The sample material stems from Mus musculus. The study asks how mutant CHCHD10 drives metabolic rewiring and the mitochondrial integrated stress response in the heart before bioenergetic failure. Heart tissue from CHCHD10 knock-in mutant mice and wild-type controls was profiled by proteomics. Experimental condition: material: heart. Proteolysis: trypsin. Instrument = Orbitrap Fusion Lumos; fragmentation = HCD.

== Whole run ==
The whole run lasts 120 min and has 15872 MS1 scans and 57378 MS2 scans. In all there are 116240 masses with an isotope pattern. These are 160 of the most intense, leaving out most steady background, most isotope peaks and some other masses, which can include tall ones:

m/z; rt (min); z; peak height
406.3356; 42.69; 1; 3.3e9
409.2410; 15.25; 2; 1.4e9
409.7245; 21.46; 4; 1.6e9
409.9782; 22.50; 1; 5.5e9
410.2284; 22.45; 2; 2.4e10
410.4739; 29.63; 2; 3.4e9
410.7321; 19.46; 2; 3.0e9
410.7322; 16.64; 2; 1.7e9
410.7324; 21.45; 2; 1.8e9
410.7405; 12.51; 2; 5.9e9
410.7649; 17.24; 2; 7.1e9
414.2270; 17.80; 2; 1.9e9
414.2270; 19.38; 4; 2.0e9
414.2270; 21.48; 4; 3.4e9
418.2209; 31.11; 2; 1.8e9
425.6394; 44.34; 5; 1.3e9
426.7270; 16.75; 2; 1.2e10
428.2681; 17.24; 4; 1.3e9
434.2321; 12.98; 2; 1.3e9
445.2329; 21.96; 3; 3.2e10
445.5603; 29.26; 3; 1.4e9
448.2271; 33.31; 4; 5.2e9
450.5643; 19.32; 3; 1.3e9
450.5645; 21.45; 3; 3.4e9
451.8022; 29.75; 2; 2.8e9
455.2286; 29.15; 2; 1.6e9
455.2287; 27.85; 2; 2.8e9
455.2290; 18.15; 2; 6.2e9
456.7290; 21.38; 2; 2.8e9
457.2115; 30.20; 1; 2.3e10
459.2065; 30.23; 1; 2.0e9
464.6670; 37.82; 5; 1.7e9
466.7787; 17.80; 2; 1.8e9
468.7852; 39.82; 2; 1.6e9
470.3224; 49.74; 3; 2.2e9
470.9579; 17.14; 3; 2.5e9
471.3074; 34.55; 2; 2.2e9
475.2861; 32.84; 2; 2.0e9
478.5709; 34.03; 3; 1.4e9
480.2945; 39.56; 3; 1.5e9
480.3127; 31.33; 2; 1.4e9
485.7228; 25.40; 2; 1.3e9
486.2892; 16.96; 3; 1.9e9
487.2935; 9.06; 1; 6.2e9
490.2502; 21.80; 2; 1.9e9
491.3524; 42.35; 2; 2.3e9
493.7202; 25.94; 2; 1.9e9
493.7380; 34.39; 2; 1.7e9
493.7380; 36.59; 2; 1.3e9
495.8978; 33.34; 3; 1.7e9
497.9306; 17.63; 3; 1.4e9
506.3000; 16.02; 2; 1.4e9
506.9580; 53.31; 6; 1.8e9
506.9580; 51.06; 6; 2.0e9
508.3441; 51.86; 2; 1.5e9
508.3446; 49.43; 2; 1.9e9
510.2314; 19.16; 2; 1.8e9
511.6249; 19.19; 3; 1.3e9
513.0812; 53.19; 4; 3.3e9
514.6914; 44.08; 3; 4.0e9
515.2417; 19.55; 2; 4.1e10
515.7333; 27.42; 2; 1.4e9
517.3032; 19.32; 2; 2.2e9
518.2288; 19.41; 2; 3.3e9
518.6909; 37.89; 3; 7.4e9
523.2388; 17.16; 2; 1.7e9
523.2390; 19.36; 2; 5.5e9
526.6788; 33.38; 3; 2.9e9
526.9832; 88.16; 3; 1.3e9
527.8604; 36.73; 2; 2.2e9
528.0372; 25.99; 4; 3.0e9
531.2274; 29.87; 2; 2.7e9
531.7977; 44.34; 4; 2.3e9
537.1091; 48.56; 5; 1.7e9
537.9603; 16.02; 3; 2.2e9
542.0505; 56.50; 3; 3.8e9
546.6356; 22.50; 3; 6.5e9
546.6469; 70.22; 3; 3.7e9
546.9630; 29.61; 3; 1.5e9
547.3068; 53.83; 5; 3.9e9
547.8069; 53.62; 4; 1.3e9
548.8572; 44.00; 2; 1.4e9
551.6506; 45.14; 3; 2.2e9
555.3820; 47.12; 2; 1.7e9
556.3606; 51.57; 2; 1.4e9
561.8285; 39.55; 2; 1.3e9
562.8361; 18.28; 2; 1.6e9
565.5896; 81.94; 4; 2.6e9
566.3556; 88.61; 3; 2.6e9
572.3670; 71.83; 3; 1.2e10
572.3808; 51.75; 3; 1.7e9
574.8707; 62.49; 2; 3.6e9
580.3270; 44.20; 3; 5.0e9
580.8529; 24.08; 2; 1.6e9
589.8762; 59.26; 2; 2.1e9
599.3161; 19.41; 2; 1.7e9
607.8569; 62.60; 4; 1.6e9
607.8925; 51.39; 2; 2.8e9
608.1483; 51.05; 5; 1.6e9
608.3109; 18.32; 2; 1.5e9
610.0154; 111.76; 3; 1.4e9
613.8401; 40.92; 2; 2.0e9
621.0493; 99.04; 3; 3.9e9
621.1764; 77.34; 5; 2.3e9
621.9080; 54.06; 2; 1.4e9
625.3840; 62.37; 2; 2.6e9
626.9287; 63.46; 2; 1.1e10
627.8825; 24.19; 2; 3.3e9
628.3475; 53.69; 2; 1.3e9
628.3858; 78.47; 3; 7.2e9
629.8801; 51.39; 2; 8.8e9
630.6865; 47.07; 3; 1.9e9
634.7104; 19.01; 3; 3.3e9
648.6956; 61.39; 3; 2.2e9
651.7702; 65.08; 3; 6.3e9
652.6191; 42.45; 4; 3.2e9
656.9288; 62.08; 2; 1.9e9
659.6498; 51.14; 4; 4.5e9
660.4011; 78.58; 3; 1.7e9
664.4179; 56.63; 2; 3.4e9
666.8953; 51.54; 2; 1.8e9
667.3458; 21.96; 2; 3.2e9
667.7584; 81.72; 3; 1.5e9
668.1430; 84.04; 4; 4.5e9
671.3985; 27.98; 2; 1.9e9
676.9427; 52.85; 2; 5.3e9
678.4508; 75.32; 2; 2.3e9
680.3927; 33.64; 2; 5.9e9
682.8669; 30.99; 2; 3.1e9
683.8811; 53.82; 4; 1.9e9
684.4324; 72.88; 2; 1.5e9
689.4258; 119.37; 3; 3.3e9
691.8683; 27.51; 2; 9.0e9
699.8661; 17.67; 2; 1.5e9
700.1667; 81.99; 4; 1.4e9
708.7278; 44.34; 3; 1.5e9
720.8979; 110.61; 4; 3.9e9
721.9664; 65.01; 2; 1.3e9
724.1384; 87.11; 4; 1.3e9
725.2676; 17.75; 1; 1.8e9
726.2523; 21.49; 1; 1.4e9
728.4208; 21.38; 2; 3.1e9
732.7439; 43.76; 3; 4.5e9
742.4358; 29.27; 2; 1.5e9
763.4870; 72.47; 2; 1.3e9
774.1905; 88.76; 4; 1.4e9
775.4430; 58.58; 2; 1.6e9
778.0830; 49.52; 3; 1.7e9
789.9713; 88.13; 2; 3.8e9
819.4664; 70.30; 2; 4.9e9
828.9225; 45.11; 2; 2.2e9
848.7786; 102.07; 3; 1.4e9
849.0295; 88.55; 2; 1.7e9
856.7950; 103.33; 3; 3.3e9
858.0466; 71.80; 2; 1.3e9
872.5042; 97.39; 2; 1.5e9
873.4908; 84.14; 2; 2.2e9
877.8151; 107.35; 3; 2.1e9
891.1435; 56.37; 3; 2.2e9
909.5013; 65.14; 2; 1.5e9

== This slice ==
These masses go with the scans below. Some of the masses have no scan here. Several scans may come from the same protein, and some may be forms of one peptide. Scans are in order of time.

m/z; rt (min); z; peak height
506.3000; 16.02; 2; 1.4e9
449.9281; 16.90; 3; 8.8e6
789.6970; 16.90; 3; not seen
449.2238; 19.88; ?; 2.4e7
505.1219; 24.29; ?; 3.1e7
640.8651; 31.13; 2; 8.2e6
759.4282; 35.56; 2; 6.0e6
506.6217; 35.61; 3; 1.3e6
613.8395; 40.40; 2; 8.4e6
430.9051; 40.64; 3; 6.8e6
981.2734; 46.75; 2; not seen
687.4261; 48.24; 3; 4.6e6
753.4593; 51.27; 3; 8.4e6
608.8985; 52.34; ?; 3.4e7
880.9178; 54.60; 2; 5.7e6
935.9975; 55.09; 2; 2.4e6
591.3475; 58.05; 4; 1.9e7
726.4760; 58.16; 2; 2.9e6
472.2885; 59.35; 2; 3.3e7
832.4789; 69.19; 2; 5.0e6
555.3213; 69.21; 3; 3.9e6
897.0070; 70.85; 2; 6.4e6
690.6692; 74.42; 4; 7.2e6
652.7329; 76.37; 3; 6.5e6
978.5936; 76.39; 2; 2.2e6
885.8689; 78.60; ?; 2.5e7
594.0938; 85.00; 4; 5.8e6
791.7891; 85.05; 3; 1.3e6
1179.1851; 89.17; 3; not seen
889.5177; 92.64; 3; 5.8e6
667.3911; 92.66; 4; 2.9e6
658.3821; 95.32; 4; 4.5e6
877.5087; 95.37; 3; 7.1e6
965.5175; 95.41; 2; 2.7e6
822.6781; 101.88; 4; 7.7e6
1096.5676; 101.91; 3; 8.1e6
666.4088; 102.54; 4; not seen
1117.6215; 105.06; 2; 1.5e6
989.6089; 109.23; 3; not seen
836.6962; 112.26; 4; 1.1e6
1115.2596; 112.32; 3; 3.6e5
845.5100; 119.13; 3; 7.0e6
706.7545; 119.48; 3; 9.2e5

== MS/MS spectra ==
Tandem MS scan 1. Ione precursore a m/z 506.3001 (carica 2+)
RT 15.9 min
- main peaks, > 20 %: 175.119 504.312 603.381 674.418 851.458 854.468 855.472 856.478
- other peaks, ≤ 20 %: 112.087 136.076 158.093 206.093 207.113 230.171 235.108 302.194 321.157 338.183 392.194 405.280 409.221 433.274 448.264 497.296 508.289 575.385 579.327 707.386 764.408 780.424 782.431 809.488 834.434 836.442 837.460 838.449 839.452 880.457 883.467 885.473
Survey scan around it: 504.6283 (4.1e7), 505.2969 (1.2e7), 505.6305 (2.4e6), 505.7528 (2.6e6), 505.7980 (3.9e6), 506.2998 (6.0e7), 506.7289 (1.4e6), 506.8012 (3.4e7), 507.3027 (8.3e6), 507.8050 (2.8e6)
Interpretation: [+304.2071]-GGLAAYR
P(correct): 0.80
Close rivals: something unlisted (confidence 0.20)
From: NPC1-like intracellular cholesterol transporter 1 (Npc1l1, Q6T3U4), if the peptide is right
Assignments: 112.09 -> R-17 immonium, 136.08 -> Y immonium, 158.09 -> y(1)-17, 175.12 -> y(1), 321.16 -> y(2)-17, 338.18 -> y(2), 392.19 -> y(3)-17, 409.22 -> y(3), 497.30 -> p-18^2, 575.39 -> a(4), 603.38 -> b(4), 674.42 -> b(5)

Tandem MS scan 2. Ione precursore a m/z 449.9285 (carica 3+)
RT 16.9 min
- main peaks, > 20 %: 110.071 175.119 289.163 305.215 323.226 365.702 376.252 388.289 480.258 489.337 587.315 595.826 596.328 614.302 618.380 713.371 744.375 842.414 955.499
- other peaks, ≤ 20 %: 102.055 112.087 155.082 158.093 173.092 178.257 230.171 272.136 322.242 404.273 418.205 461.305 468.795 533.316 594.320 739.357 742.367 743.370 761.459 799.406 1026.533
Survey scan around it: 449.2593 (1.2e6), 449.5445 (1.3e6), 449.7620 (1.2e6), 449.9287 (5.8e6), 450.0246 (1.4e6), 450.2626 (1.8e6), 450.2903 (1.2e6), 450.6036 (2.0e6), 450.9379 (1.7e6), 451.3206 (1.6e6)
Interpretation: [+304.2071]-AIEVGRENR
P(correct): 0.99
From: Stress-induced-phosphoprotein 1 (Stip1, Q60864)
Assignments: 102.06 -> E immonium, 112.09 -> R-17 immonium, 158.09 -> y(1)-17, 175.12 -> y(1), 272.14 -> y(2)-17, 289.16 -> y(2), 305.22 -> cleaved tag, 365.70 -> y(6)^2, 376.25 -> b(1), 418.21 -> y(3), 489.34 -> b(2), 614.30 -> y(5)-17, 618.38 -> b(3), 713.37 -> y(6)-17, 842.41 -> y(7)-17, 955.50 -> y(8)-17

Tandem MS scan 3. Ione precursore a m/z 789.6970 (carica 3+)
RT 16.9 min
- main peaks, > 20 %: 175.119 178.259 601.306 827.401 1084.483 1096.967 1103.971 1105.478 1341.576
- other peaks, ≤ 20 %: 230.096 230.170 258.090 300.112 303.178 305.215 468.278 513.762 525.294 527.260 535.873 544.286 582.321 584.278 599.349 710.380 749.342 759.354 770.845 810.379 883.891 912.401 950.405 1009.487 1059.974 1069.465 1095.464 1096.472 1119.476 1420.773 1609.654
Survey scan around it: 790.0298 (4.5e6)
Interpretation: [+304.2071]-YGGQC[+57.0215]RPC[+57.0215]PC[+57.0215]PEGPGSQR
P(correct): 0.99
From: Laminin subunit beta-2 (Lamb2, Q61292)
Assignments: 175.12 -> y(1), 230.10 -> internal PC[+57.0215]-28, 258.09 -> internal PC[+57.0215], 303.18 -> y(2), 305.22 -> cleaved tag, 468.28 -> b(1), 513.76 -> b(6)^2, 527.26 -> y(5)-17, 544.29 -> y(5), 582.32 -> b(3), 584.28 -> y(6)-17, 601.31 -> y(6), 710.38 -> b(4), 749.34 -> y(13)^2, 770.85 -> b(10)^2, 810.38 -> y(8)-17, 827.40 -> y(8), 883.89 -> b(12)^2, 912.40 -> b(13)^2, 950.41 -> y(17)^2, 1009.49 -> b(6)-17, 1084.48 -> y(10), 1341.58 -> y(12)

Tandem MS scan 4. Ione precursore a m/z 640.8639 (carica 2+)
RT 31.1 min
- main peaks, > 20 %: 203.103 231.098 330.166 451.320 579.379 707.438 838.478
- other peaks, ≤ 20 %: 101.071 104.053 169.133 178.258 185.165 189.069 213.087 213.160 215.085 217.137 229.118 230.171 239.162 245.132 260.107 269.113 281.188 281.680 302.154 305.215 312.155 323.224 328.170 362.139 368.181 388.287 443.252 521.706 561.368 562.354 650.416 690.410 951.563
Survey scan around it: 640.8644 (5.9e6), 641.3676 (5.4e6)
Interpretation: TEVLMGAQK[+304.2071]
P(correct): 0.99
From: Laminin subunit beta-2 (Lamb2, Q61292)
Assignments: 101.07 -> Q immonium, 104.05 -> M immonium, 185.17 -> internal VL-28, 189.07 -> internal MG, 203.10 -> a(2), 213.09 -> b(2)-18, 213.16 -> internal VL, 217.14 -> internal LM-28, 229.12 -> internal EV, 231.10 -> b(2), 245.13 -> internal LM, 260.11 -> internal MGA, 302.15 -> internal LMG, 305.22 -> cleaved tag, 312.16 -> b(3)-18, 330.17 -> b(3), 443.25 -> b(4), 451.32 -> y(1), 561.37 -> y(2)-18, 562.35 -> y(2)-17, 579.38 -> y(2), 650.42 -> y(3), 690.41 -> y(4)-17, 707.44 -> y(4), 838.48 -> y(5), 951.56 -> y(6)

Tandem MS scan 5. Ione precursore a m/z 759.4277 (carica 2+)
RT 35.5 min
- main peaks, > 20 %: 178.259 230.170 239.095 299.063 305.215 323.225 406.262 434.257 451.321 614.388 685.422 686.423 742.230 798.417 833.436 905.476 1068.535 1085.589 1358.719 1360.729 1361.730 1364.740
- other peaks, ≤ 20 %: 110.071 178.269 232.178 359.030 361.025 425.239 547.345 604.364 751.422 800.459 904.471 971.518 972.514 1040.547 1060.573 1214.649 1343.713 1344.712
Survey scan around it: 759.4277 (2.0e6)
Interpretation: [+304.2071]-ELGNDAYK[+304.2071]
P(correct): 0.99
From: Stress-induced-phosphoprotein 1 (Stip1, Q60864)
Assignments: 305.22 -> cleaved tag, 406.26 -> a(1), 434.26 -> b(1), 451.32 -> y(1), 547.35 -> b(2), 604.36 -> b(3), 614.39 -> y(2), 685.42 -> y(3), 800.46 -> y(4), 833.44 -> b(5), 904.47 -> b(6), 971.52 -> y(6)

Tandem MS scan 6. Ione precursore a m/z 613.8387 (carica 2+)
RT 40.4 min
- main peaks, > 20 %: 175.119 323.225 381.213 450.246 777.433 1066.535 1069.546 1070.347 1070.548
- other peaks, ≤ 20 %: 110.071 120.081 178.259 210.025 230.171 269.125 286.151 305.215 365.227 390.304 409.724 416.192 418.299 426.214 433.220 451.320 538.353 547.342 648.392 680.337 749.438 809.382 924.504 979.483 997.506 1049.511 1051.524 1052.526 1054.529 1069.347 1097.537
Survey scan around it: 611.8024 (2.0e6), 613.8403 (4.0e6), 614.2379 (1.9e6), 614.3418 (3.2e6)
Interpretation: [+304.2071]-LETEFQR
P(correct): 0.99
From: Extracellular matrix protein 1 (Ecm1, Q61508)
Assignments: 120.08 -> F immonium, 175.12 -> y(1), 286.15 -> y(2)-17, 305.22 -> cleaved tag, 390.30 -> a(1), 418.30 -> b(1), 433.22 -> y(3)-17, 450.25 -> y(3), 547.34 -> b(2), 648.39 -> b(3), 680.34 -> y(5), 749.44 -> a(4), 777.43 -> b(4), 809.38 -> y(6), 924.50 -> b(5)

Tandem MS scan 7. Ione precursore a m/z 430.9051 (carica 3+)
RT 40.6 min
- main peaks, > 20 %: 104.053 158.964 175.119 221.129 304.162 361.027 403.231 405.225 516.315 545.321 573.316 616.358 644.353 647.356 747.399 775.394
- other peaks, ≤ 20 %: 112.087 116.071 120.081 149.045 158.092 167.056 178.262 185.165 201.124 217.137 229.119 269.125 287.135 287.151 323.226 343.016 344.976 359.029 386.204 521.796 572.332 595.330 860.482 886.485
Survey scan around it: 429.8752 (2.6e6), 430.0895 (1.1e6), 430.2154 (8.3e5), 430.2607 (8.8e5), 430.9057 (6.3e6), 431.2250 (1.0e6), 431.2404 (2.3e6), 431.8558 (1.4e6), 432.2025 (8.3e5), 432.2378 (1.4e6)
Interpretation: TFRPAAMLVER
P(correct): 0.99
From: Laminin subunit beta-2 (Lamb2, Q61292)
Assignments: 104.05 -> M immonium, 112.09 -> R-17 immonium, 120.08 -> F immonium, 158.09 -> y(1)-17, 175.12 -> y(1), 201.12 -> internal VE-28, 221.13 -> a(2), 229.12 -> internal VE, 287.14 -> y(2)-17, 304.16 -> y(2), 386.20 -> y(3)-17, 403.23 -> y(3), 405.23 -> b(3), 516.32 -> y(4), 521.80 -> y(9)^2, 545.32 -> a(5), 573.32 -> b(5), 595.33 -> y(10)^2, 616.36 -> a(6), 644.35 -> b(6), 647.36 -> y(5), 747.40 -> a(7), 775.39 -> b(7), 886.49 -> y(8)

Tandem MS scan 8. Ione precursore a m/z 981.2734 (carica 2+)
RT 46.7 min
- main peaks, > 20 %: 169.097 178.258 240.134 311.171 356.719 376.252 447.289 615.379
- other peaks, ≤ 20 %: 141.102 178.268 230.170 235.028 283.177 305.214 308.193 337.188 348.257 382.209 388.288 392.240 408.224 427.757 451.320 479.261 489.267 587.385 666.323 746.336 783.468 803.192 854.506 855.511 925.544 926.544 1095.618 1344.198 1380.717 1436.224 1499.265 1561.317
Interpretation: no confident match

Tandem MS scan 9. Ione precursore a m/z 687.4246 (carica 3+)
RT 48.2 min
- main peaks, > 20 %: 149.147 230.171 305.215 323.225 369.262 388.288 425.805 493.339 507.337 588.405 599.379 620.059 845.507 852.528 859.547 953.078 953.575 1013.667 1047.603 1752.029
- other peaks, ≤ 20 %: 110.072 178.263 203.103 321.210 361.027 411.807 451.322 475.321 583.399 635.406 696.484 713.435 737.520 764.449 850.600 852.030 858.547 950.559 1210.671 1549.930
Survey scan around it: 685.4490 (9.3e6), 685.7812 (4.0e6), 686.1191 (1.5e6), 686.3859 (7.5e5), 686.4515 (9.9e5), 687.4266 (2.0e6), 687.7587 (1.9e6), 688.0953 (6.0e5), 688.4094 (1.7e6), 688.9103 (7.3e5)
Interpretation: [+304.2071]-K[+304.2071]LYPSVEK[+304.2071]PS
P(correct): 0.99
From: Mitochondrial fission process protein 1 (Mtfp1, Q9CRB8)
Assignments: 203.10 -> y(2), 305.22 -> cleaved tag, 369.26 -> b(1)^2, 425.81 -> b(2)^2, 507.34 -> b(3)^2, 599.38 -> b(5)^2, 635.41 -> y(3), 713.44 -> b(7)^2, 737.52 -> b(1), 764.45 -> y(4), 845.51 -> y(5)-18, 850.60 -> b(2), 1013.67 -> b(3), 1047.60 -> y(7), 1210.67 -> y(8)

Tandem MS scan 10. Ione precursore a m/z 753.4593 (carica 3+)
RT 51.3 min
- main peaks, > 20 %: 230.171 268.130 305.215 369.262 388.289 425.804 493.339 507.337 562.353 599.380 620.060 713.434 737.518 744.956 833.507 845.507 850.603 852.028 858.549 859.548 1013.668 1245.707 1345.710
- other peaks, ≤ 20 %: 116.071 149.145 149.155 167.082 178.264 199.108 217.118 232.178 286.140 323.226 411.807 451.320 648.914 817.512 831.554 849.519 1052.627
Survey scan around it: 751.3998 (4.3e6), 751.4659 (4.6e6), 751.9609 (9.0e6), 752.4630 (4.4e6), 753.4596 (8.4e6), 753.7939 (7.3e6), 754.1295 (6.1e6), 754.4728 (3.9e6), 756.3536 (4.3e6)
Relative to scan 9, the neutral mass is about 198.10 Da heavier. The peaks in common include that scan's b(1), b(1)^2, b(2), b(2)^2, b(3), b(3)^2, b(5)^2 and b(7)^2. Shifted by that mass: that scan's y(3) to 833.51 (y(5) here), y(7) to 1245.71 (y(9) here).
Interpretation: [+304.2071]-K[+304.2071]LYPSVEK[+304.2071]PSTP
P(correct): 0.99
From: Mitochondrial fission process protein 1 (Mtfp1, Q9CRB8)
Assignments: 116.07 -> y(1), 199.11 -> y(2)-18, 217.12 -> y(2), 286.14 -> y(3)-18, 305.22 -> cleaved tag, 369.26 -> b(1)^2, 425.80 -> b(2)^2, 507.34 -> b(3)^2, 562.35 -> internal EK[+304.2071], 599.38 -> b(5)^2, 648.91 -> b(6)^2, 713.43 -> b(7)^2, 737.52 -> b(1), 833.51 -> y(5), 845.51 -> internal PSVEK[+304.2071], 850.60 -> b(2), 1013.67 -> b(3), 1245.71 -> y(9)

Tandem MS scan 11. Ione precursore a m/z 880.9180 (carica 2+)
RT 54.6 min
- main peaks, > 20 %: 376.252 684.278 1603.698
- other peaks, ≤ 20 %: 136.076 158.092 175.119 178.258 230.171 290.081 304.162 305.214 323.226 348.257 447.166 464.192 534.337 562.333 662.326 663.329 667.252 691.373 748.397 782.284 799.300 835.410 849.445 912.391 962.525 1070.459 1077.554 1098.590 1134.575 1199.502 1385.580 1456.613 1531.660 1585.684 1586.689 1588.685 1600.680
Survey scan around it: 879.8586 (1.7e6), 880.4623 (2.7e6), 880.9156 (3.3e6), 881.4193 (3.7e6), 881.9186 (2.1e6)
Interpretation: [+304.2071]-AWEGTLDGYC[+57.0215]ER
P(correct): 0.99
From: Extracellular matrix protein 1 (Ecm1, Q61508)
Assignments: 136.08 -> Y immonium, 158.09 -> y(1)-17, 175.12 -> y(1), 290.08 -> internal C[+57.0215]E, 304.16 -> y(2), 305.21 -> cleaved tag, 348.26 -> a(1), 376.25 -> b(1), 447.17 -> y(3)-17, 464.19 -> y(3), 534.34 -> a(2), 562.33 -> b(2), 667.25 -> y(5)-17, 684.28 -> y(5), 691.37 -> b(3), 748.40 -> b(4), 782.28 -> y(6)-17, 799.30 -> y(6), 849.45 -> b(5), 912.39 -> y(7), 962.53 -> b(6), 1070.46 -> y(9), 1077.55 -> b(7), 1134.58 -> b(8), 1199.50 -> y(10), 1385.58 -> y(11)

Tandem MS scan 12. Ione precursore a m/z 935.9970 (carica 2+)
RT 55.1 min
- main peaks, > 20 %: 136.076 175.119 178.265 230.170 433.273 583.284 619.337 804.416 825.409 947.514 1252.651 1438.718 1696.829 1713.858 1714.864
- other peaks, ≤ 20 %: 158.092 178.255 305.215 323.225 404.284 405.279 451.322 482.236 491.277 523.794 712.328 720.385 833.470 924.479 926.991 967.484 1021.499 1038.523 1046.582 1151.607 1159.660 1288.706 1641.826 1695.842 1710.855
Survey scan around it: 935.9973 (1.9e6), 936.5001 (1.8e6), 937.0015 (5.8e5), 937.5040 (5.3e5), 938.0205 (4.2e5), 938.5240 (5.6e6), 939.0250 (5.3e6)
Interpretation: [+304.2071]-QGETLNVLETGYSR
P(correct): 0.99
From: Extracellular matrix protein 1 (Ecm1, Q61508)
Assignments: 136.08 -> Y immonium, 158.09 -> y(1)-17, 175.12 -> y(1), 305.22 -> cleaved tag, 405.28 -> a(1), 433.27 -> b(1), 482.24 -> y(4), 583.28 -> y(5), 619.34 -> b(3), 712.33 -> y(6), 720.39 -> b(4), 825.41 -> y(7), 833.47 -> b(5), 924.48 -> y(8), 926.99 -> p-18^2, 947.51 -> b(6), 1021.50 -> y(9)-17, 1038.52 -> y(9), 1046.58 -> b(7), 1151.61 -> y(10), 1159.66 -> b(8), 1252.65 -> y(11), 1288.71 -> b(9), 1438.72 -> y(13)

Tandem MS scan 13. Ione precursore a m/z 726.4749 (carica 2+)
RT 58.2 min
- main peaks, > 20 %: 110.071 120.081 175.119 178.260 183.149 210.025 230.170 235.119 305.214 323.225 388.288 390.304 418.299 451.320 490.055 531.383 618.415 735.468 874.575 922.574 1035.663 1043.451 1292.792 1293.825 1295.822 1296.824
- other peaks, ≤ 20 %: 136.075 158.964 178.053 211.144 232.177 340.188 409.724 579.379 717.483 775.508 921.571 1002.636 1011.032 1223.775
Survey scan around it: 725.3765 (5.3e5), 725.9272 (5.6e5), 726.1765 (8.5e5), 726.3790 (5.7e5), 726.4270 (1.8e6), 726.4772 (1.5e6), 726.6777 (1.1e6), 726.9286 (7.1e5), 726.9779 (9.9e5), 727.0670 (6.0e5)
Interpretation: [+304.2071]-IISVGVQK[+304.2071]
P(correct): 0.99
From: Collagen alpha-5(VI) chain (Col6a5, A6H584) (or a close relative)
Assignments: 305.21 -> cleaved tag, 390.30 -> a(1), 418.30 -> b(1), 451.32 -> y(1), 531.38 -> b(2), 579.38 -> y(2), 618.42 -> b(3), 717.48 -> b(4), 735.47 -> y(4), 921.57 -> y(6)

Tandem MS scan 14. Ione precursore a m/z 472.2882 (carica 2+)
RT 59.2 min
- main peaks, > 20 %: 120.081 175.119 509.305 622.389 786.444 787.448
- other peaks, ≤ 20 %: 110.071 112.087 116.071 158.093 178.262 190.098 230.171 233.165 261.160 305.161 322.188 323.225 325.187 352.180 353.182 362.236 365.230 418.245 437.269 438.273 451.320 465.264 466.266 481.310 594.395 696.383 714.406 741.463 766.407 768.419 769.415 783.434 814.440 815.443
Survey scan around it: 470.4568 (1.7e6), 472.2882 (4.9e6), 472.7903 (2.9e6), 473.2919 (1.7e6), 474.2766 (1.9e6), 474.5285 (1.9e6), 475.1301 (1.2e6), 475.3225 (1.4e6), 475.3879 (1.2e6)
Interpretation: none found

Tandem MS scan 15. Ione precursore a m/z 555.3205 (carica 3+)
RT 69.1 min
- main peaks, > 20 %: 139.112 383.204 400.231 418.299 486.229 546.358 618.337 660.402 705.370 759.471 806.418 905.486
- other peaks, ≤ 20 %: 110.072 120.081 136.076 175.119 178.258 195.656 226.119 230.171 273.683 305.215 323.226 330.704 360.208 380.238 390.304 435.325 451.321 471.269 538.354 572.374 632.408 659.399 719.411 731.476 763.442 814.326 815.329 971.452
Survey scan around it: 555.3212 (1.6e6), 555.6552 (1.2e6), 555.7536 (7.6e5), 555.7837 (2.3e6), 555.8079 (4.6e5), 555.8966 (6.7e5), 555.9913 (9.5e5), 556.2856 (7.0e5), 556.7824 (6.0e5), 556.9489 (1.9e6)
Interpretation: [+304.2071]-IQNVVTSFAPQR
P(correct): 0.99
From: Laminin subunit beta-2 (Lamb2, Q61292)
Assignments: 120.08 -> F immonium, 175.12 -> y(1), 226.12 -> internal PQ, 305.22 -> cleaved tag, 383.20 -> y(3)-17, 390.30 -> a(1), 400.23 -> y(3), 418.30 -> b(1), 471.27 -> y(4), 546.36 -> b(2), 618.34 -> y(5), 632.41 -> a(3), 660.40 -> b(3), 705.37 -> y(6), 731.48 -> a(4), 759.47 -> b(4), 806.42 -> y(7), 905.49 -> y(8)

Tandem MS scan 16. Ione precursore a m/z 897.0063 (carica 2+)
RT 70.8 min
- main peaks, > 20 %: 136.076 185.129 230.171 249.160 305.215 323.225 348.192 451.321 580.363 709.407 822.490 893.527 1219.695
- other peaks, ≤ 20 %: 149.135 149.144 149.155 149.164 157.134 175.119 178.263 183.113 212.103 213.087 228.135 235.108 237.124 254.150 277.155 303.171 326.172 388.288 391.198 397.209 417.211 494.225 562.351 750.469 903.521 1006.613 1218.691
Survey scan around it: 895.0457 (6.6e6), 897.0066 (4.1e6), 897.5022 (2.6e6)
Interpretation: LAYINPDLALEEK[+304.2071]
P(correct): 0.99
From: Stress-induced-phosphoprotein 1 (Stip1, Q60864)
Assignments: 136.08 -> Y immonium, 157.13 -> a(2), 185.13 -> b(2), 212.10 -> internal NP, 213.09 -> internal PD, 228.14 -> internal IN, 235.11 -> internal AY, 249.16 -> internal YI-28, 277.16 -> internal YI, 305.22 -> cleaved tag, 326.17 -> internal PDL, 348.19 -> b(3), 391.20 -> internal YIN, 397.21 -> internal PDLA, 451.32 -> y(1), 562.35 -> y(2)-18, 580.36 -> y(2), 709.41 -> y(3), 822.49 -> y(4), 893.53 -> y(5), 1006.61 -> y(6), 1218.69 -> y(8), 1219.70 -> y(8) isotope

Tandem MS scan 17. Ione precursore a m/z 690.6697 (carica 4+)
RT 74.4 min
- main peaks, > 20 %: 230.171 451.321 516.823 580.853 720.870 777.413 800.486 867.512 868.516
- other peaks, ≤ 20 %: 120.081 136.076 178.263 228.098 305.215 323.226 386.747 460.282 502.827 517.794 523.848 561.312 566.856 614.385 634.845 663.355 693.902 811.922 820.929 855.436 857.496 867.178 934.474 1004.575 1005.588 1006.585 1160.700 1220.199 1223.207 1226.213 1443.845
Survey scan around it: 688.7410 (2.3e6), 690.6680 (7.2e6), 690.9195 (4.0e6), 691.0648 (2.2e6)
Interpretation: [+304.2071]-RLAHHLGAHSTPSILGVISGK[+304.2071]
P(correct): 0.60
Close rivals: something unlisted (confidence 0.40)
From: DnaJ homolog subfamily C member 16 (Dnajc16, Q80TN4), if the peptide is right
Assignments: 305.22 -> cleaved tag, 323.23 -> b(3)^2, 451.32 -> y(1), 460.28 -> b(5)^2, 516.82 -> b(6)^2, 580.85 -> b(8)^2, 1160.70 -> b(8)

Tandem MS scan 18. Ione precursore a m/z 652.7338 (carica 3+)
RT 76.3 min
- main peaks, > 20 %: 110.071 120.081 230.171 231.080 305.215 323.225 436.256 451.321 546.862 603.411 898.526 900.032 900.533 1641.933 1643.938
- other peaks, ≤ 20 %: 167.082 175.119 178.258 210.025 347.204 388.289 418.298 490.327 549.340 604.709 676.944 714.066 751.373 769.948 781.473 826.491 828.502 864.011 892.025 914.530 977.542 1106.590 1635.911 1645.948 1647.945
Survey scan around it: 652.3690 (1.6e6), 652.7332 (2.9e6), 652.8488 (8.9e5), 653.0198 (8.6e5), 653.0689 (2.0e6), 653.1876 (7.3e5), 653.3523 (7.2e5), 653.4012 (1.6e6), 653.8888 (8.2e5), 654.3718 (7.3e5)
Interpretation: [+304.2071]-LK[+304.2071]ELIFQETAR
P(correct): 0.99
From: Mitogen-activated protein kinase 3 (Mapk3, Q63844)
Assignments: 120.08 -> F immonium, 175.12 -> y(1), 305.22 -> cleaved tag, 347.20 -> y(3), 418.30 -> b(1), 490.33 -> b(3)^2, 546.86 -> b(4)^2, 603.41 -> b(5)^2, 676.94 -> b(6)^2, 751.37 -> y(6), 769.95 -> y(10)^2, 977.54 -> y(8), 1106.59 -> y(9)

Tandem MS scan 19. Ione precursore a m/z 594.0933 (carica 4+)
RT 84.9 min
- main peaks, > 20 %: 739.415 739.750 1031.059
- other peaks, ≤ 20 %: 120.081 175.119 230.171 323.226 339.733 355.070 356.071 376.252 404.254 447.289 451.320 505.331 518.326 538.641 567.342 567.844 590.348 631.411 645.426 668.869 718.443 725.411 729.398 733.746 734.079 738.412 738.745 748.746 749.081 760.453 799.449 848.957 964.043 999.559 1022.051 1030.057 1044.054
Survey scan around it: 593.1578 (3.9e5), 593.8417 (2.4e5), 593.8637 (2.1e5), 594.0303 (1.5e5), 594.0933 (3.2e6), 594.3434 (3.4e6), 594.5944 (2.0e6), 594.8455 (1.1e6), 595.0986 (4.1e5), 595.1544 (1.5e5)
Interpretation: [+304.2071]-AAALEFLNRFEEAK[+304.2071]R
P(correct): 0.99
From: Stress-induced-phosphoprotein 1 (Stip1, Q60864)
Assignments: 120.08 -> F immonium, 175.12 -> y(1), 339.73 -> y(3)^2, 376.25 -> b(1), 404.25 -> y(4)^2, 447.29 -> b(2), 518.33 -> b(3), 538.64 -> y(10)^3, 631.41 -> b(4), 668.87 -> y(8)-17^2, 725.41 -> y(9)-17^2, 733.75 -> b(14)^3, 734.08 -> b(14)^3 isotope, 760.45 -> b(5), 964.04 -> y(13)^2, 999.56 -> y(14)^2

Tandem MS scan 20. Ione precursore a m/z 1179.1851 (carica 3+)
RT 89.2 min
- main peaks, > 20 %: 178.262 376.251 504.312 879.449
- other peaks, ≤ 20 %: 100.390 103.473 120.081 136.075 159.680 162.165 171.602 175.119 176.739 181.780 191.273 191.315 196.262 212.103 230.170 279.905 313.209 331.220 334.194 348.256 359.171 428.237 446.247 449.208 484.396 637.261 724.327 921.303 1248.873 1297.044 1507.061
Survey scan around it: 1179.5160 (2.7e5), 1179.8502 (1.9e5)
Interpretation: unidentified

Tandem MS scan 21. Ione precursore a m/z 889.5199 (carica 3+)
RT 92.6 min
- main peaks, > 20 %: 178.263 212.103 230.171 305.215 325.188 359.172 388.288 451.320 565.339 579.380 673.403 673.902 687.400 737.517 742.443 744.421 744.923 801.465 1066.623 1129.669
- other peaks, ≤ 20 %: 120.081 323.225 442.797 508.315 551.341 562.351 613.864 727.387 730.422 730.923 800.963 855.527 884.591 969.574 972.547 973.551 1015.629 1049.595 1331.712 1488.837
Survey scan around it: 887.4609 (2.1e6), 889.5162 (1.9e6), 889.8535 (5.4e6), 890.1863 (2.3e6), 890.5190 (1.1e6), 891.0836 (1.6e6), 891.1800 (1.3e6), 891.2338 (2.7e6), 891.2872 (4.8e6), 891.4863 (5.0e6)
Interpretation: [+304.2071]-K[+304.2071]FMNPFNLPNLYQK[+304.2071]
P(correct): 0.99
From: Stress-induced-phosphoprotein 1 (Stip1, Q60864)
Assignments: 120.08 -> F immonium, 212.10 -> internal NP, 305.22 -> cleaved tag, 325.19 -> internal NLP, 359.17 -> internal NPF, 442.80 -> b(2)^2, 451.32 -> y(1), 508.32 -> b(3)^2, 562.35 -> y(2)-17, 565.34 -> b(4)^2, 579.38 -> y(2), 613.86 -> b(5)^2, 687.40 -> b(6)^2, 737.52 -> b(1), 742.44 -> y(3), 744.42 -> b(7)^2, 744.92 -> b(7)^2 isotope, 800.96 -> b(8)^2, 801.47 -> b(8)^2 isotope, 855.53 -> y(4), 884.59 -> b(2), 969.57 -> y(5), 1015.63 -> b(3), 1049.60 -> y(6)-17, 1066.62 -> y(6), 1129.67 -> b(4)

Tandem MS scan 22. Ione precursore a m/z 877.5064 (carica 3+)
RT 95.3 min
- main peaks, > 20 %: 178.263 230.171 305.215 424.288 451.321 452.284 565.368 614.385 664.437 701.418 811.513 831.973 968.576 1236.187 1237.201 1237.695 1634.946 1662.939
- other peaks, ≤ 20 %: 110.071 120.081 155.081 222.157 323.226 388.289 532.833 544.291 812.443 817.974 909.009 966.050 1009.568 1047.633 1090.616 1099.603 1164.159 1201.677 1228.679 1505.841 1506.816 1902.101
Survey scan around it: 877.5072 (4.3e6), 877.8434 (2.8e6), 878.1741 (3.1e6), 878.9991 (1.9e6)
Interpretation: [+304.2071]-FLVFPRPVC[+57.0215]LEPGISYK[+304.2071]
P(correct): 0.99
From: Laminin subunit beta-2 (Lamb2, Q61292)
Assignments: 120.08 -> F immonium, 155.08 -> internal PG, 305.22 -> cleaved tag, 424.29 -> a(1), 451.32 -> y(1), 452.28 -> b(1), 532.83 -> b(6)^2, 565.37 -> b(2), 614.39 -> y(2), 664.44 -> b(3), 701.42 -> y(3), 831.97 -> b(11)^2, 909.01 -> b(13)^2, 968.58 -> y(6), 1047.63 -> b(6)-17, 1634.95 -> a(11), 1662.94 -> b(11)

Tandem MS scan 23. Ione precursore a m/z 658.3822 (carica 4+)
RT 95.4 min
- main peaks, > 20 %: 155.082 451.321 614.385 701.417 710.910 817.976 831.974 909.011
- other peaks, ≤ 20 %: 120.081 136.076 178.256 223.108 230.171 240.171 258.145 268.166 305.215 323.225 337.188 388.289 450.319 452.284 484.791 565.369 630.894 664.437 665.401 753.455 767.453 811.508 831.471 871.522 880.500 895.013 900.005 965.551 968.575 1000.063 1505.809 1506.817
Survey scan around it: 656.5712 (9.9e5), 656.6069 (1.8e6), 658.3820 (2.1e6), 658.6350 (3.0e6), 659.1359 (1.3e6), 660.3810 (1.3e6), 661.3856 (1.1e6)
The same neutral mass as scan 22, at another charge and at about the same time. Recurring here: scan 22's b(2), b(3), b(11)^2, b(13)^2, y(1), y(2), y(3) and y(6).
Interpretation: [+304.2071]-FLVFPRPVC[+57.0215]LEPGISYK[+304.2071]
P(correct): 0.99
From: Laminin subunit beta-2 (Lamb2, Q61292)
Assignments: 120.08 -> F immonium, 136.08 -> Y immonium, 155.08 -> internal PG, 258.15 -> internal GIS, 268.17 -> internal PGI, 305.22 -> cleaved tag, 451.32 -> y(1), 452.28 -> b(1), 484.79 -> y(6)^2, 565.37 -> b(2), 614.39 -> y(2), 630.89 -> b(8)^2, 664.44 -> b(3), 701.42 -> y(3), 710.91 -> b(9)^2, 767.45 -> b(10)^2, 811.51 -> b(4), 831.97 -> b(11)^2, 871.52 -> y(5), 880.50 -> b(12)^2, 900.01 -> b(13)-18^2, 909.01 -> b(13)^2, 965.55 -> b(14)^2, 968.58 -> y(6), 1000.06 -> b(15)-18^2

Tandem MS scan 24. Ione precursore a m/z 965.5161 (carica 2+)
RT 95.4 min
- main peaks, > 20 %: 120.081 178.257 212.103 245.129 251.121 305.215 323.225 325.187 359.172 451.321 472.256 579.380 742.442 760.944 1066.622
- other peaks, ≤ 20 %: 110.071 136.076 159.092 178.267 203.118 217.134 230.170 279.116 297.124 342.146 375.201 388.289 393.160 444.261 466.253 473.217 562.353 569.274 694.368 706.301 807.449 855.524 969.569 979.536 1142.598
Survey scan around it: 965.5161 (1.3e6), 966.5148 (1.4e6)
Against scan 21, the neutral mass is about 736.52 Da lighter. Recurring here: scan 21's y(1), y(2), y(3), y(4), y(5) and y(6). Shifted by that mass: scan 21's b(3) to 279.12 (b(2) here).
Interpretation: FMNPFNLPNLYQK[+304.2071]
P(correct): 0.99
From: Stress-induced-phosphoprotein 1 (Stip1, Q60864)
Assignments: 120.08 -> F immonium, 136.08 -> Y immonium, 212.10 -> internal NP, 217.13 -> internal PF-28, 245.13 -> internal PF, 251.12 -> a(2), 279.12 -> b(2), 305.22 -> cleaved tag, 325.19 -> internal NLP, 359.17 -> internal NPF, 375.20 -> internal FNL, 393.16 -> b(3), 451.32 -> y(1), 472.26 -> internal PFNL, 473.22 -> internal NPFN, 562.35 -> y(2)-17, 579.38 -> y(2), 742.44 -> y(3), 855.52 -> y(4), 969.57 -> y(5), 1066.62 -> y(6)

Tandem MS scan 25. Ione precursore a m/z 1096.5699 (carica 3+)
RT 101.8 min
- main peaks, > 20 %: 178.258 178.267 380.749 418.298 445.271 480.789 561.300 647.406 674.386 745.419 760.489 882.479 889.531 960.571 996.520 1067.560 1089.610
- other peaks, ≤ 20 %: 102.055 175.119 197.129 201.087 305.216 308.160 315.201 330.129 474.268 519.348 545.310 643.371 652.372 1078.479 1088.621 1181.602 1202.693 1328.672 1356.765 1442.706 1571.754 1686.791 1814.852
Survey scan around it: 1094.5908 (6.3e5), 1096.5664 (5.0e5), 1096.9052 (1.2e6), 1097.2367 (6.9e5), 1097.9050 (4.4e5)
Interpretation: [+304.2071]-LTQLEAELTAVQDENFNANHALSGLER
P(correct): 0.99
From: Laminin subunit beta-2 (Lamb2, Q61292)
Assignments: 102.06 -> E immonium, 175.12 -> y(1), 201.09 -> internal EA, 305.22 -> cleaved tag, 330.13 -> internal EAE, 418.30 -> b(1), 474.27 -> y(4), 519.35 -> b(2), 561.30 -> y(5), 647.41 -> b(3), 674.39 -> y(6), 745.42 -> y(7), 760.49 -> b(4), 882.48 -> y(8), 889.53 -> b(5), 960.57 -> b(6), 996.52 -> y(9), 1067.56 -> y(10), 1089.61 -> b(7), 1181.60 -> y(11), 1202.69 -> b(8), 1328.67 -> y(12), 1356.77 -> b(10)-18, 1442.71 -> y(13), 1571.75 -> y(14), 1686.79 -> y(15), 1814.85 -> y(16)

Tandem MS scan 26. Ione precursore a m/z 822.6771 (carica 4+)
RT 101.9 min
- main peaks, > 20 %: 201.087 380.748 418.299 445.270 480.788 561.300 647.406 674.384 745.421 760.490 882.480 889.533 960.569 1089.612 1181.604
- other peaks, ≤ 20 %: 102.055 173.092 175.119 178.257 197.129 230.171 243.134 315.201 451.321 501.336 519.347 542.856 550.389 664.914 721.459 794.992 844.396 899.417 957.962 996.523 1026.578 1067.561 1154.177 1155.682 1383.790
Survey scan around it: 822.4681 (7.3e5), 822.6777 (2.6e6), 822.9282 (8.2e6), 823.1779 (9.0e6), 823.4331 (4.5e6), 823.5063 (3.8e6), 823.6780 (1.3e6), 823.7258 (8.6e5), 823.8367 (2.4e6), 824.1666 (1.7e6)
Same neutral mass as scan 25, in a different charge state and at about the same time. Recurring here: that scan's y(1), y(5), y(6), y(7), y(8), y(9), y(10) and y(11).
Interpretation: [+304.2071]-LTQLEAELTAVQDENFNANHALSGLER
P(correct): 0.99
From: Laminin subunit beta-2 (Lamb2, Q61292)
Assignments: 102.06 -> E immonium, 173.09 -> internal TA, 175.12 -> y(1), 201.09 -> internal EA, 243.13 -> internal LE, 418.30 -> b(1), 501.34 -> b(2)-18, 519.35 -> b(2), 561.30 -> y(5), 647.41 -> b(3), 674.38 -> y(6), 745.42 -> y(7), 760.49 -> b(4), 882.48 -> y(8), 889.53 -> b(5), 899.42 -> y(16)-17^2, 960.57 -> b(6), 996.52 -> y(9), 1067.56 -> y(10), 1089.61 -> b(7), 1181.60 -> y(11)

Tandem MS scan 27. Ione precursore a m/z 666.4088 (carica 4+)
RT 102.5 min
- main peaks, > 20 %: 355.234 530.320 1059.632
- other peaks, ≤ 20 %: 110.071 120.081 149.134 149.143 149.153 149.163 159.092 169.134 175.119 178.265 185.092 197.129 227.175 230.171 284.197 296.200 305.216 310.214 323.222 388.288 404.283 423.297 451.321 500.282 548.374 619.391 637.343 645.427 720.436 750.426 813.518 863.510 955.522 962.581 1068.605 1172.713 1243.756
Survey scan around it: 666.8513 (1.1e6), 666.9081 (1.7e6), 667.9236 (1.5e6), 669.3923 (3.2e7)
Interpretation: K[+304.2071]WTTTTLGLLAIPVIIHPIDR
P(correct): 0.75
Close rivals: [+304.2071]-KWTTTTLGLLAIPVIIHPIDR (confidence 0.25)
Localization is not certain.
From: Mitochondrial fission process protein 1 (Mtfp1, Q9CRB8)
Assignments (first sequence): 110.07 -> H immonium, 159.09 -> W immonium, 169.13 -> internal PV-28, 175.12 -> y(1), 197.13 -> internal PV, 227.18 -> internal LL, 284.20 -> internal LGL, 305.22 -> cleaved tag, 310.21 -> internal IPV, 355.23 -> internal GLLA, 423.30 -> internal IPVI, 500.28 -> y(4), 530.32 -> y(9)^2, 619.39 -> b(2), 637.34 -> y(5), 720.44 -> b(3), 750.43 -> y(6), 863.51 -> y(7), 962.58 -> y(8), 1059.63 -> y(9), 1172.71 -> y(10), 1243.76 -> y(11)

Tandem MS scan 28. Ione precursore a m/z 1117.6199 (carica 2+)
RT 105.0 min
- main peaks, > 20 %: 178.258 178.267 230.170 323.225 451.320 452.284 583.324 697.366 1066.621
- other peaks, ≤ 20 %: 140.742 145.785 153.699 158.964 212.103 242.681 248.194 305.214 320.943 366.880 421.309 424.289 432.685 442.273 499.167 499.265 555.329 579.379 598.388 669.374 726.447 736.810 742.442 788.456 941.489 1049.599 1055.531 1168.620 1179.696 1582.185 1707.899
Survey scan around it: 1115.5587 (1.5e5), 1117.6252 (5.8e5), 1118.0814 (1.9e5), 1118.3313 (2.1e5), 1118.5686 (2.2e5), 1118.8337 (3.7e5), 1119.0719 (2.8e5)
Relative to scan 24, this peptide measures about 304.21 Da heavier. Shared peaks include that scan's y(1), y(2), y(3) and y(6). Shifted by that mass: that scan's b(2) to 583.32, b(3) to 697.37.
Interpretation: [+304.2071]-FMNPFNLPNLYQK[+304.2071]
P(correct): 0.99
From: Stress-induced-phosphoprotein 1 (Stip1, Q60864)
Assignments: 212.10 -> internal NP, 305.21 -> cleaved tag, 424.29 -> a(1), 451.32 -> y(1), 452.28 -> b(1), 555.33 -> a(2), 579.38 -> y(2), 583.32 -> b(2), 669.37 -> a(3), 697.37 -> b(3), 742.44 -> y(3), 941.49 -> b(5), 1049.60 -> y(6)-17, 1055.53 -> b(6), 1066.62 -> y(6), 1168.62 -> b(7), 1179.70 -> y(7)

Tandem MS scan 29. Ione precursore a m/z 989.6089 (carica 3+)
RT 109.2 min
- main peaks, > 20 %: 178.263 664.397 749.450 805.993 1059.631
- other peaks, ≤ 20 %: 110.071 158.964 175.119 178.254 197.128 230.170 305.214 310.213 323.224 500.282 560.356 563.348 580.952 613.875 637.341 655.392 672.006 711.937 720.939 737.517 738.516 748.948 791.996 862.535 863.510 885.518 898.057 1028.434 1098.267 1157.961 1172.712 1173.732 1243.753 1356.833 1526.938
Interpretation: [+304.2071]-K[+304.2071]WTTTTLGLLAIPVIIHPIDR
P(correct): 0.99
From: Mitochondrial fission process protein 1 (Mtfp1, Q9CRB8)
Assignments: 110.07 -> H immonium, 175.12 -> y(1), 197.13 -> internal PV, 305.21 -> cleaved tag, 310.21 -> internal IPV, 500.28 -> y(4), 560.36 -> internal PVIIH, 563.35 -> b(4)^2, 613.88 -> b(5)^2, 637.34 -> y(5), 655.39 -> b(6)-18^2, 664.40 -> b(6)^2, 711.94 -> b(7)-18^2, 720.94 -> b(7)^2, 737.52 -> b(1), 749.45 -> b(8)^2, 805.99 -> b(9)^2, 862.54 -> b(10)^2, 863.51 -> y(7), 898.06 -> b(11)^2, 1059.63 -> y(9), 1172.71 -> y(10), 1243.75 -> y(11), 1356.83 -> y(12), 1526.94 -> y(14)

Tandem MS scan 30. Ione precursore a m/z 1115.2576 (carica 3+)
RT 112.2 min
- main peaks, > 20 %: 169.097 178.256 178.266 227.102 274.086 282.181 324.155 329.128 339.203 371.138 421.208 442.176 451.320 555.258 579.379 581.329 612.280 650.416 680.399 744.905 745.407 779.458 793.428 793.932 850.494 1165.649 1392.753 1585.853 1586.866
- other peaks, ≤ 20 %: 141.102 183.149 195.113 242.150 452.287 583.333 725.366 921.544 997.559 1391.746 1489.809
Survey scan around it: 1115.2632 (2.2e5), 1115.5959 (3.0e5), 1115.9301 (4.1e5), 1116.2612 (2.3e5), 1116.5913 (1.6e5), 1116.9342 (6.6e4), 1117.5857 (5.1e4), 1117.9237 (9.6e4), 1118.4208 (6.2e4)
Interpretation: [+42.0106]-AC[+57.0215]PALGLEVLQPLQPEPPPEPAFAEAQK[+304.2071]
P(correct): 0.99
From: LIM and calponin homology domains-containing protein 1 (Limch1, Q3UH68)
Assignments: 141.10 -> internal PA-28, 169.10 -> internal PA, 195.11 -> internal PP, 227.10 -> internal PE, 242.15 -> internal LQ, 274.09 -> b(2), 282.18 -> internal PAL, 324.16 -> internal PEP, 329.13 -> internal C[+57.0215]PA, 339.20 -> internal LQP, 371.14 -> b(3), 421.21 -> internal PEPP, 442.18 -> b(4), 451.32 -> y(1), 452.29 -> internal LQPL, 555.26 -> b(5), 579.38 -> y(2), 581.33 -> internal PALGLE, 583.33 -> y(8)^2, 612.28 -> b(6), 650.42 -> y(3), 725.37 -> b(7), 744.91 -> y(11)^2, 745.41 -> y(11)^2 isotope, 779.46 -> y(4), 793.43 -> y(12)^2, 793.93 -> y(12)^2 isotope, 850.49 -> y(5), 997.56 -> y(6), 1165.65 -> y(8), 1391.75 -> y(10), 1392.75 -> y(10) isotope, 1585.85 -> y(12), 1586.87 -> y(12) isotope

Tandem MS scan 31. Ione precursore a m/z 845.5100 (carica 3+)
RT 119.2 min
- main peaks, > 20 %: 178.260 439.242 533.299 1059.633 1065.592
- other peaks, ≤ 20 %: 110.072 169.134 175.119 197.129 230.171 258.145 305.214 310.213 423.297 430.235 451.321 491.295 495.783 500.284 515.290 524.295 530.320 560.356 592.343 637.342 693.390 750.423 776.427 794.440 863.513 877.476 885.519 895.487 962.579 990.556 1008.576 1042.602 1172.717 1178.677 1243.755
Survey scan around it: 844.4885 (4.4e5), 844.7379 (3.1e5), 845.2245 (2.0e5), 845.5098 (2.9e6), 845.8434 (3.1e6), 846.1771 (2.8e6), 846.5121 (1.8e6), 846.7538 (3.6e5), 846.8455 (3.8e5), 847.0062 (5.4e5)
Compared with scan 29, the neutral mass is about 432.30 Da lighter. The peaks in common include that scan's y(1), y(4), y(5), y(7), y(9), y(10) and y(11).
Interpretation: [+304.2071]-WTTTTLGLLAIPVIIHPIDR
P(correct): 0.99
From: Mitochondrial fission process protein 1 (Mtfp1, Q9CRB8)
Assignments: 110.07 -> H immonium, 169.13 -> internal PV-28, 175.12 -> y(1), 197.13 -> internal PV, 305.21 -> cleaved tag, 310.21 -> internal IPV, 423.30 -> internal IPVI, 491.30 -> b(1), 500.28 -> y(4), 530.32 -> y(9)^2, 560.36 -> internal PVIIH, 592.34 -> b(2), 637.34 -> y(5), 693.39 -> b(3), 750.42 -> y(6), 776.43 -> b(4)-18, 794.44 -> b(4), 863.51 -> y(7), 877.48 -> b(5)-18, 895.49 -> b(5), 962.58 -> y(8), 990.56 -> b(6)-18, 1008.58 -> b(6), 1042.60 -> y(9)-17, 1059.63 -> y(9), 1065.59 -> b(7), 1172.72 -> y(10), 1178.68 -> b(8), 1243.76 -> y(11)

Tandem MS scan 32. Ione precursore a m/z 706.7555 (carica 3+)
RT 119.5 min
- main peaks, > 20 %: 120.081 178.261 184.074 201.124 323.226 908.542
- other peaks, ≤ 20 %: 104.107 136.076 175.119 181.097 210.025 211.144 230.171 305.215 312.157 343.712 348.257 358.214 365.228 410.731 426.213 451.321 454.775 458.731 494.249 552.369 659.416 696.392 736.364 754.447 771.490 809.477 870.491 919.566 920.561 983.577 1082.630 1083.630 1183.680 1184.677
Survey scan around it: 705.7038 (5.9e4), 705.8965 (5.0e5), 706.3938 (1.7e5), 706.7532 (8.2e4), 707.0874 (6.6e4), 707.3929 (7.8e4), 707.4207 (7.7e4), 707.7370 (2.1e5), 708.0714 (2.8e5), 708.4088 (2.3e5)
Interpretation: [+304.2071]-YIDLVPLFVAMTK[+304.2071]
P(correct): 0.99
From: WD repeat-containing protein 35 (Wdr35, Q8BND3)
Assignments: 120.08 -> F immonium, 136.08 -> Y immonium, 305.22 -> cleaved tag, 358.21 -> internal PLF, 451.32 -> y(1), 552.37 -> y(2), 696.39 -> b(3), 754.45 -> y(4), 809.48 -> b(4), 908.54 -> b(5)

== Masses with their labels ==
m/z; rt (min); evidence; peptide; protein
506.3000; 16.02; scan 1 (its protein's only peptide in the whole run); [+304.2071]-GGLAAYR (uncertain); Npc1l1, if the peptide is right (rests on one peptide)
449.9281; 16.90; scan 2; [+304.2071]-AIEVGRENR; Stip1
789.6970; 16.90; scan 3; [+304.2071]-YGGQC[+57.0215]RPC[+57.0215]PC[+57.0215]PEGPGSQR; Lamb2
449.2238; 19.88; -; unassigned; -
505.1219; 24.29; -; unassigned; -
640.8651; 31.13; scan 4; TEVLMGAQK[+304.2071]; Lamb2
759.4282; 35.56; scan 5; [+304.2071]-ELGNDAYK[+304.2071]; Stip1
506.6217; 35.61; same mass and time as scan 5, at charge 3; [+304.2071]-ELGNDAYK[+304.2071]; Stip1
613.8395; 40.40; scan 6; [+304.2071]-LETEFQR; Ecm1
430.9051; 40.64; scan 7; TFRPAAMLVER; Lamb2
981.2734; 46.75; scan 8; unassigned; -
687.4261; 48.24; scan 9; [+304.2071]-K[+304.2071]LYPSVEK[+304.2071]PS; Mtfp1
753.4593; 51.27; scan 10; [+304.2071]-K[+304.2071]LYPSVEK[+304.2071]PSTP; Mtfp1
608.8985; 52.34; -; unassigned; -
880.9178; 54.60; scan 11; [+304.2071]-AWEGTLDGYC[+57.0215]ER; Ecm1
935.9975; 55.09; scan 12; [+304.2071]-QGETLNVLETGYSR; Ecm1
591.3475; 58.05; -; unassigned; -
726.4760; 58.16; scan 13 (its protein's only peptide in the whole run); [+304.2071]-IISVGVQK[+304.2071]; Col6a5 (or a close relative) (rests on one peptide)
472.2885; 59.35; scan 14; unassigned; -
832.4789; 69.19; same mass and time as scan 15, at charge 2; [+304.2071]-IQNVVTSFAPQR; Lamb2
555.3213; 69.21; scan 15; [+304.2071]-IQNVVTSFAPQR; Lamb2
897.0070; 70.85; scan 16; LAYINPDLALEEK[+304.2071]; Stip1
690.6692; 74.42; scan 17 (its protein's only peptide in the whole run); [+304.2071]-RLAHHLGAHSTPSILGVISGK[+304.2071] (uncertain); Dnajc16, if the peptide is right (rests on one peptide)
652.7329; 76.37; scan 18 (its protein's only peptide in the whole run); [+304.2071]-LK[+304.2071]ELIFQETAR; Mapk3 (rests on one peptide)
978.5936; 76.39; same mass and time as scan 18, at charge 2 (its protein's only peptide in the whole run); [+304.2071]-LK[+304.2071]ELIFQETAR; Mapk3 (rests on one peptide)
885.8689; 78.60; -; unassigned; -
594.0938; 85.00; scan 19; [+304.2071]-AAALEFLNRFEEAK[+304.2071]R; Stip1
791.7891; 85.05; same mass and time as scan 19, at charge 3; [+304.2071]-AAALEFLNRFEEAK[+304.2071]R; Stip1
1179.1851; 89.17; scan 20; unassigned; -
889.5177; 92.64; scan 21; [+304.2071]-K[+304.2071]FMNPFNLPNLYQK[+304.2071]; Stip1
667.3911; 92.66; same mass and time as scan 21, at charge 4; [+304.2071]-K[+304.2071]FMNPFNLPNLYQK[+304.2071]; Stip1
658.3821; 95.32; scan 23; [+304.2071]-FLVFPRPVC[+57.0215]LEPGISYK[+304.2071]; Lamb2
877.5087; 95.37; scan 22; [+304.2071]-FLVFPRPVC[+57.0215]LEPGISYK[+304.2071]; Lamb2
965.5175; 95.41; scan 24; FMNPFNLPNLYQK[+304.2071]; Stip1
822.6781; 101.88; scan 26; [+304.2071]-LTQLEAELTAVQDENFNANHALSGLER; Lamb2
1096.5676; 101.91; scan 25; [+304.2071]-LTQLEAELTAVQDENFNANHALSGLER; Lamb2
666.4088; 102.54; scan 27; K[+304.2071]WTTTTLGLLAIPVIIHPIDR (site uncertain); Mtfp1
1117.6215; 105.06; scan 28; [+304.2071]-FMNPFNLPNLYQK[+304.2071]; Stip1
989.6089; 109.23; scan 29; [+304.2071]-K[+304.2071]WTTTTLGLLAIPVIIHPIDR; Mtfp1
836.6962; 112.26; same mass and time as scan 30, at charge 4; [+42.0106]-AC[+57.0215]PALGLEVLQPLQPEPPPEPAFAEAQK[+304.2071]; Limch1
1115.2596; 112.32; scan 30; [+42.0106]-AC[+57.0215]PALGLEVLQPLQPEPPPEPAFAEAQK[+304.2071]; Limch1
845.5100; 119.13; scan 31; [+304.2071]-WTTTTLGLLAIPVIIHPIDR; Mtfp1
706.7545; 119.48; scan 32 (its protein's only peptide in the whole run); [+304.2071]-YIDLVPLFVAMTK[+304.2071]; Wdr35 (rests on one peptide)

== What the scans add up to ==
- Scans 2, 5, 16, 19, 21, 24 and 28: 6 peptides of Stress-induced-phosphoprotein 1 (Stip1, Q60864). These scans cover residues 79-93, 123-136, 230-237, 285-293 and 352-364 of its 543 residues.
- Scans 3, 4, 7, 15, 22, 23, 25 and 26: 6 peptides of Laminin subunit beta-2 (Lamb2, Q61292). These scans cover residues 111-122, 157-167, 677-693, 921-938, 1277-1303 and 1369-1377 of its 1799 residues.
- Scans 6, 11 and 12: 3 peptides of Extracellular matrix protein 1 (Ecm1, Q61508). These scans cover residues 225-238, 360-366 and 380-391 of its 559 residues.
- Scans 9, 10, 27, 29 and 31: 4 peptides of Mitochondrial fission process protein 1 (Mtfp1, Q9CRB8). These scans cover residues 123-143 and 155-166 of its 166 residues.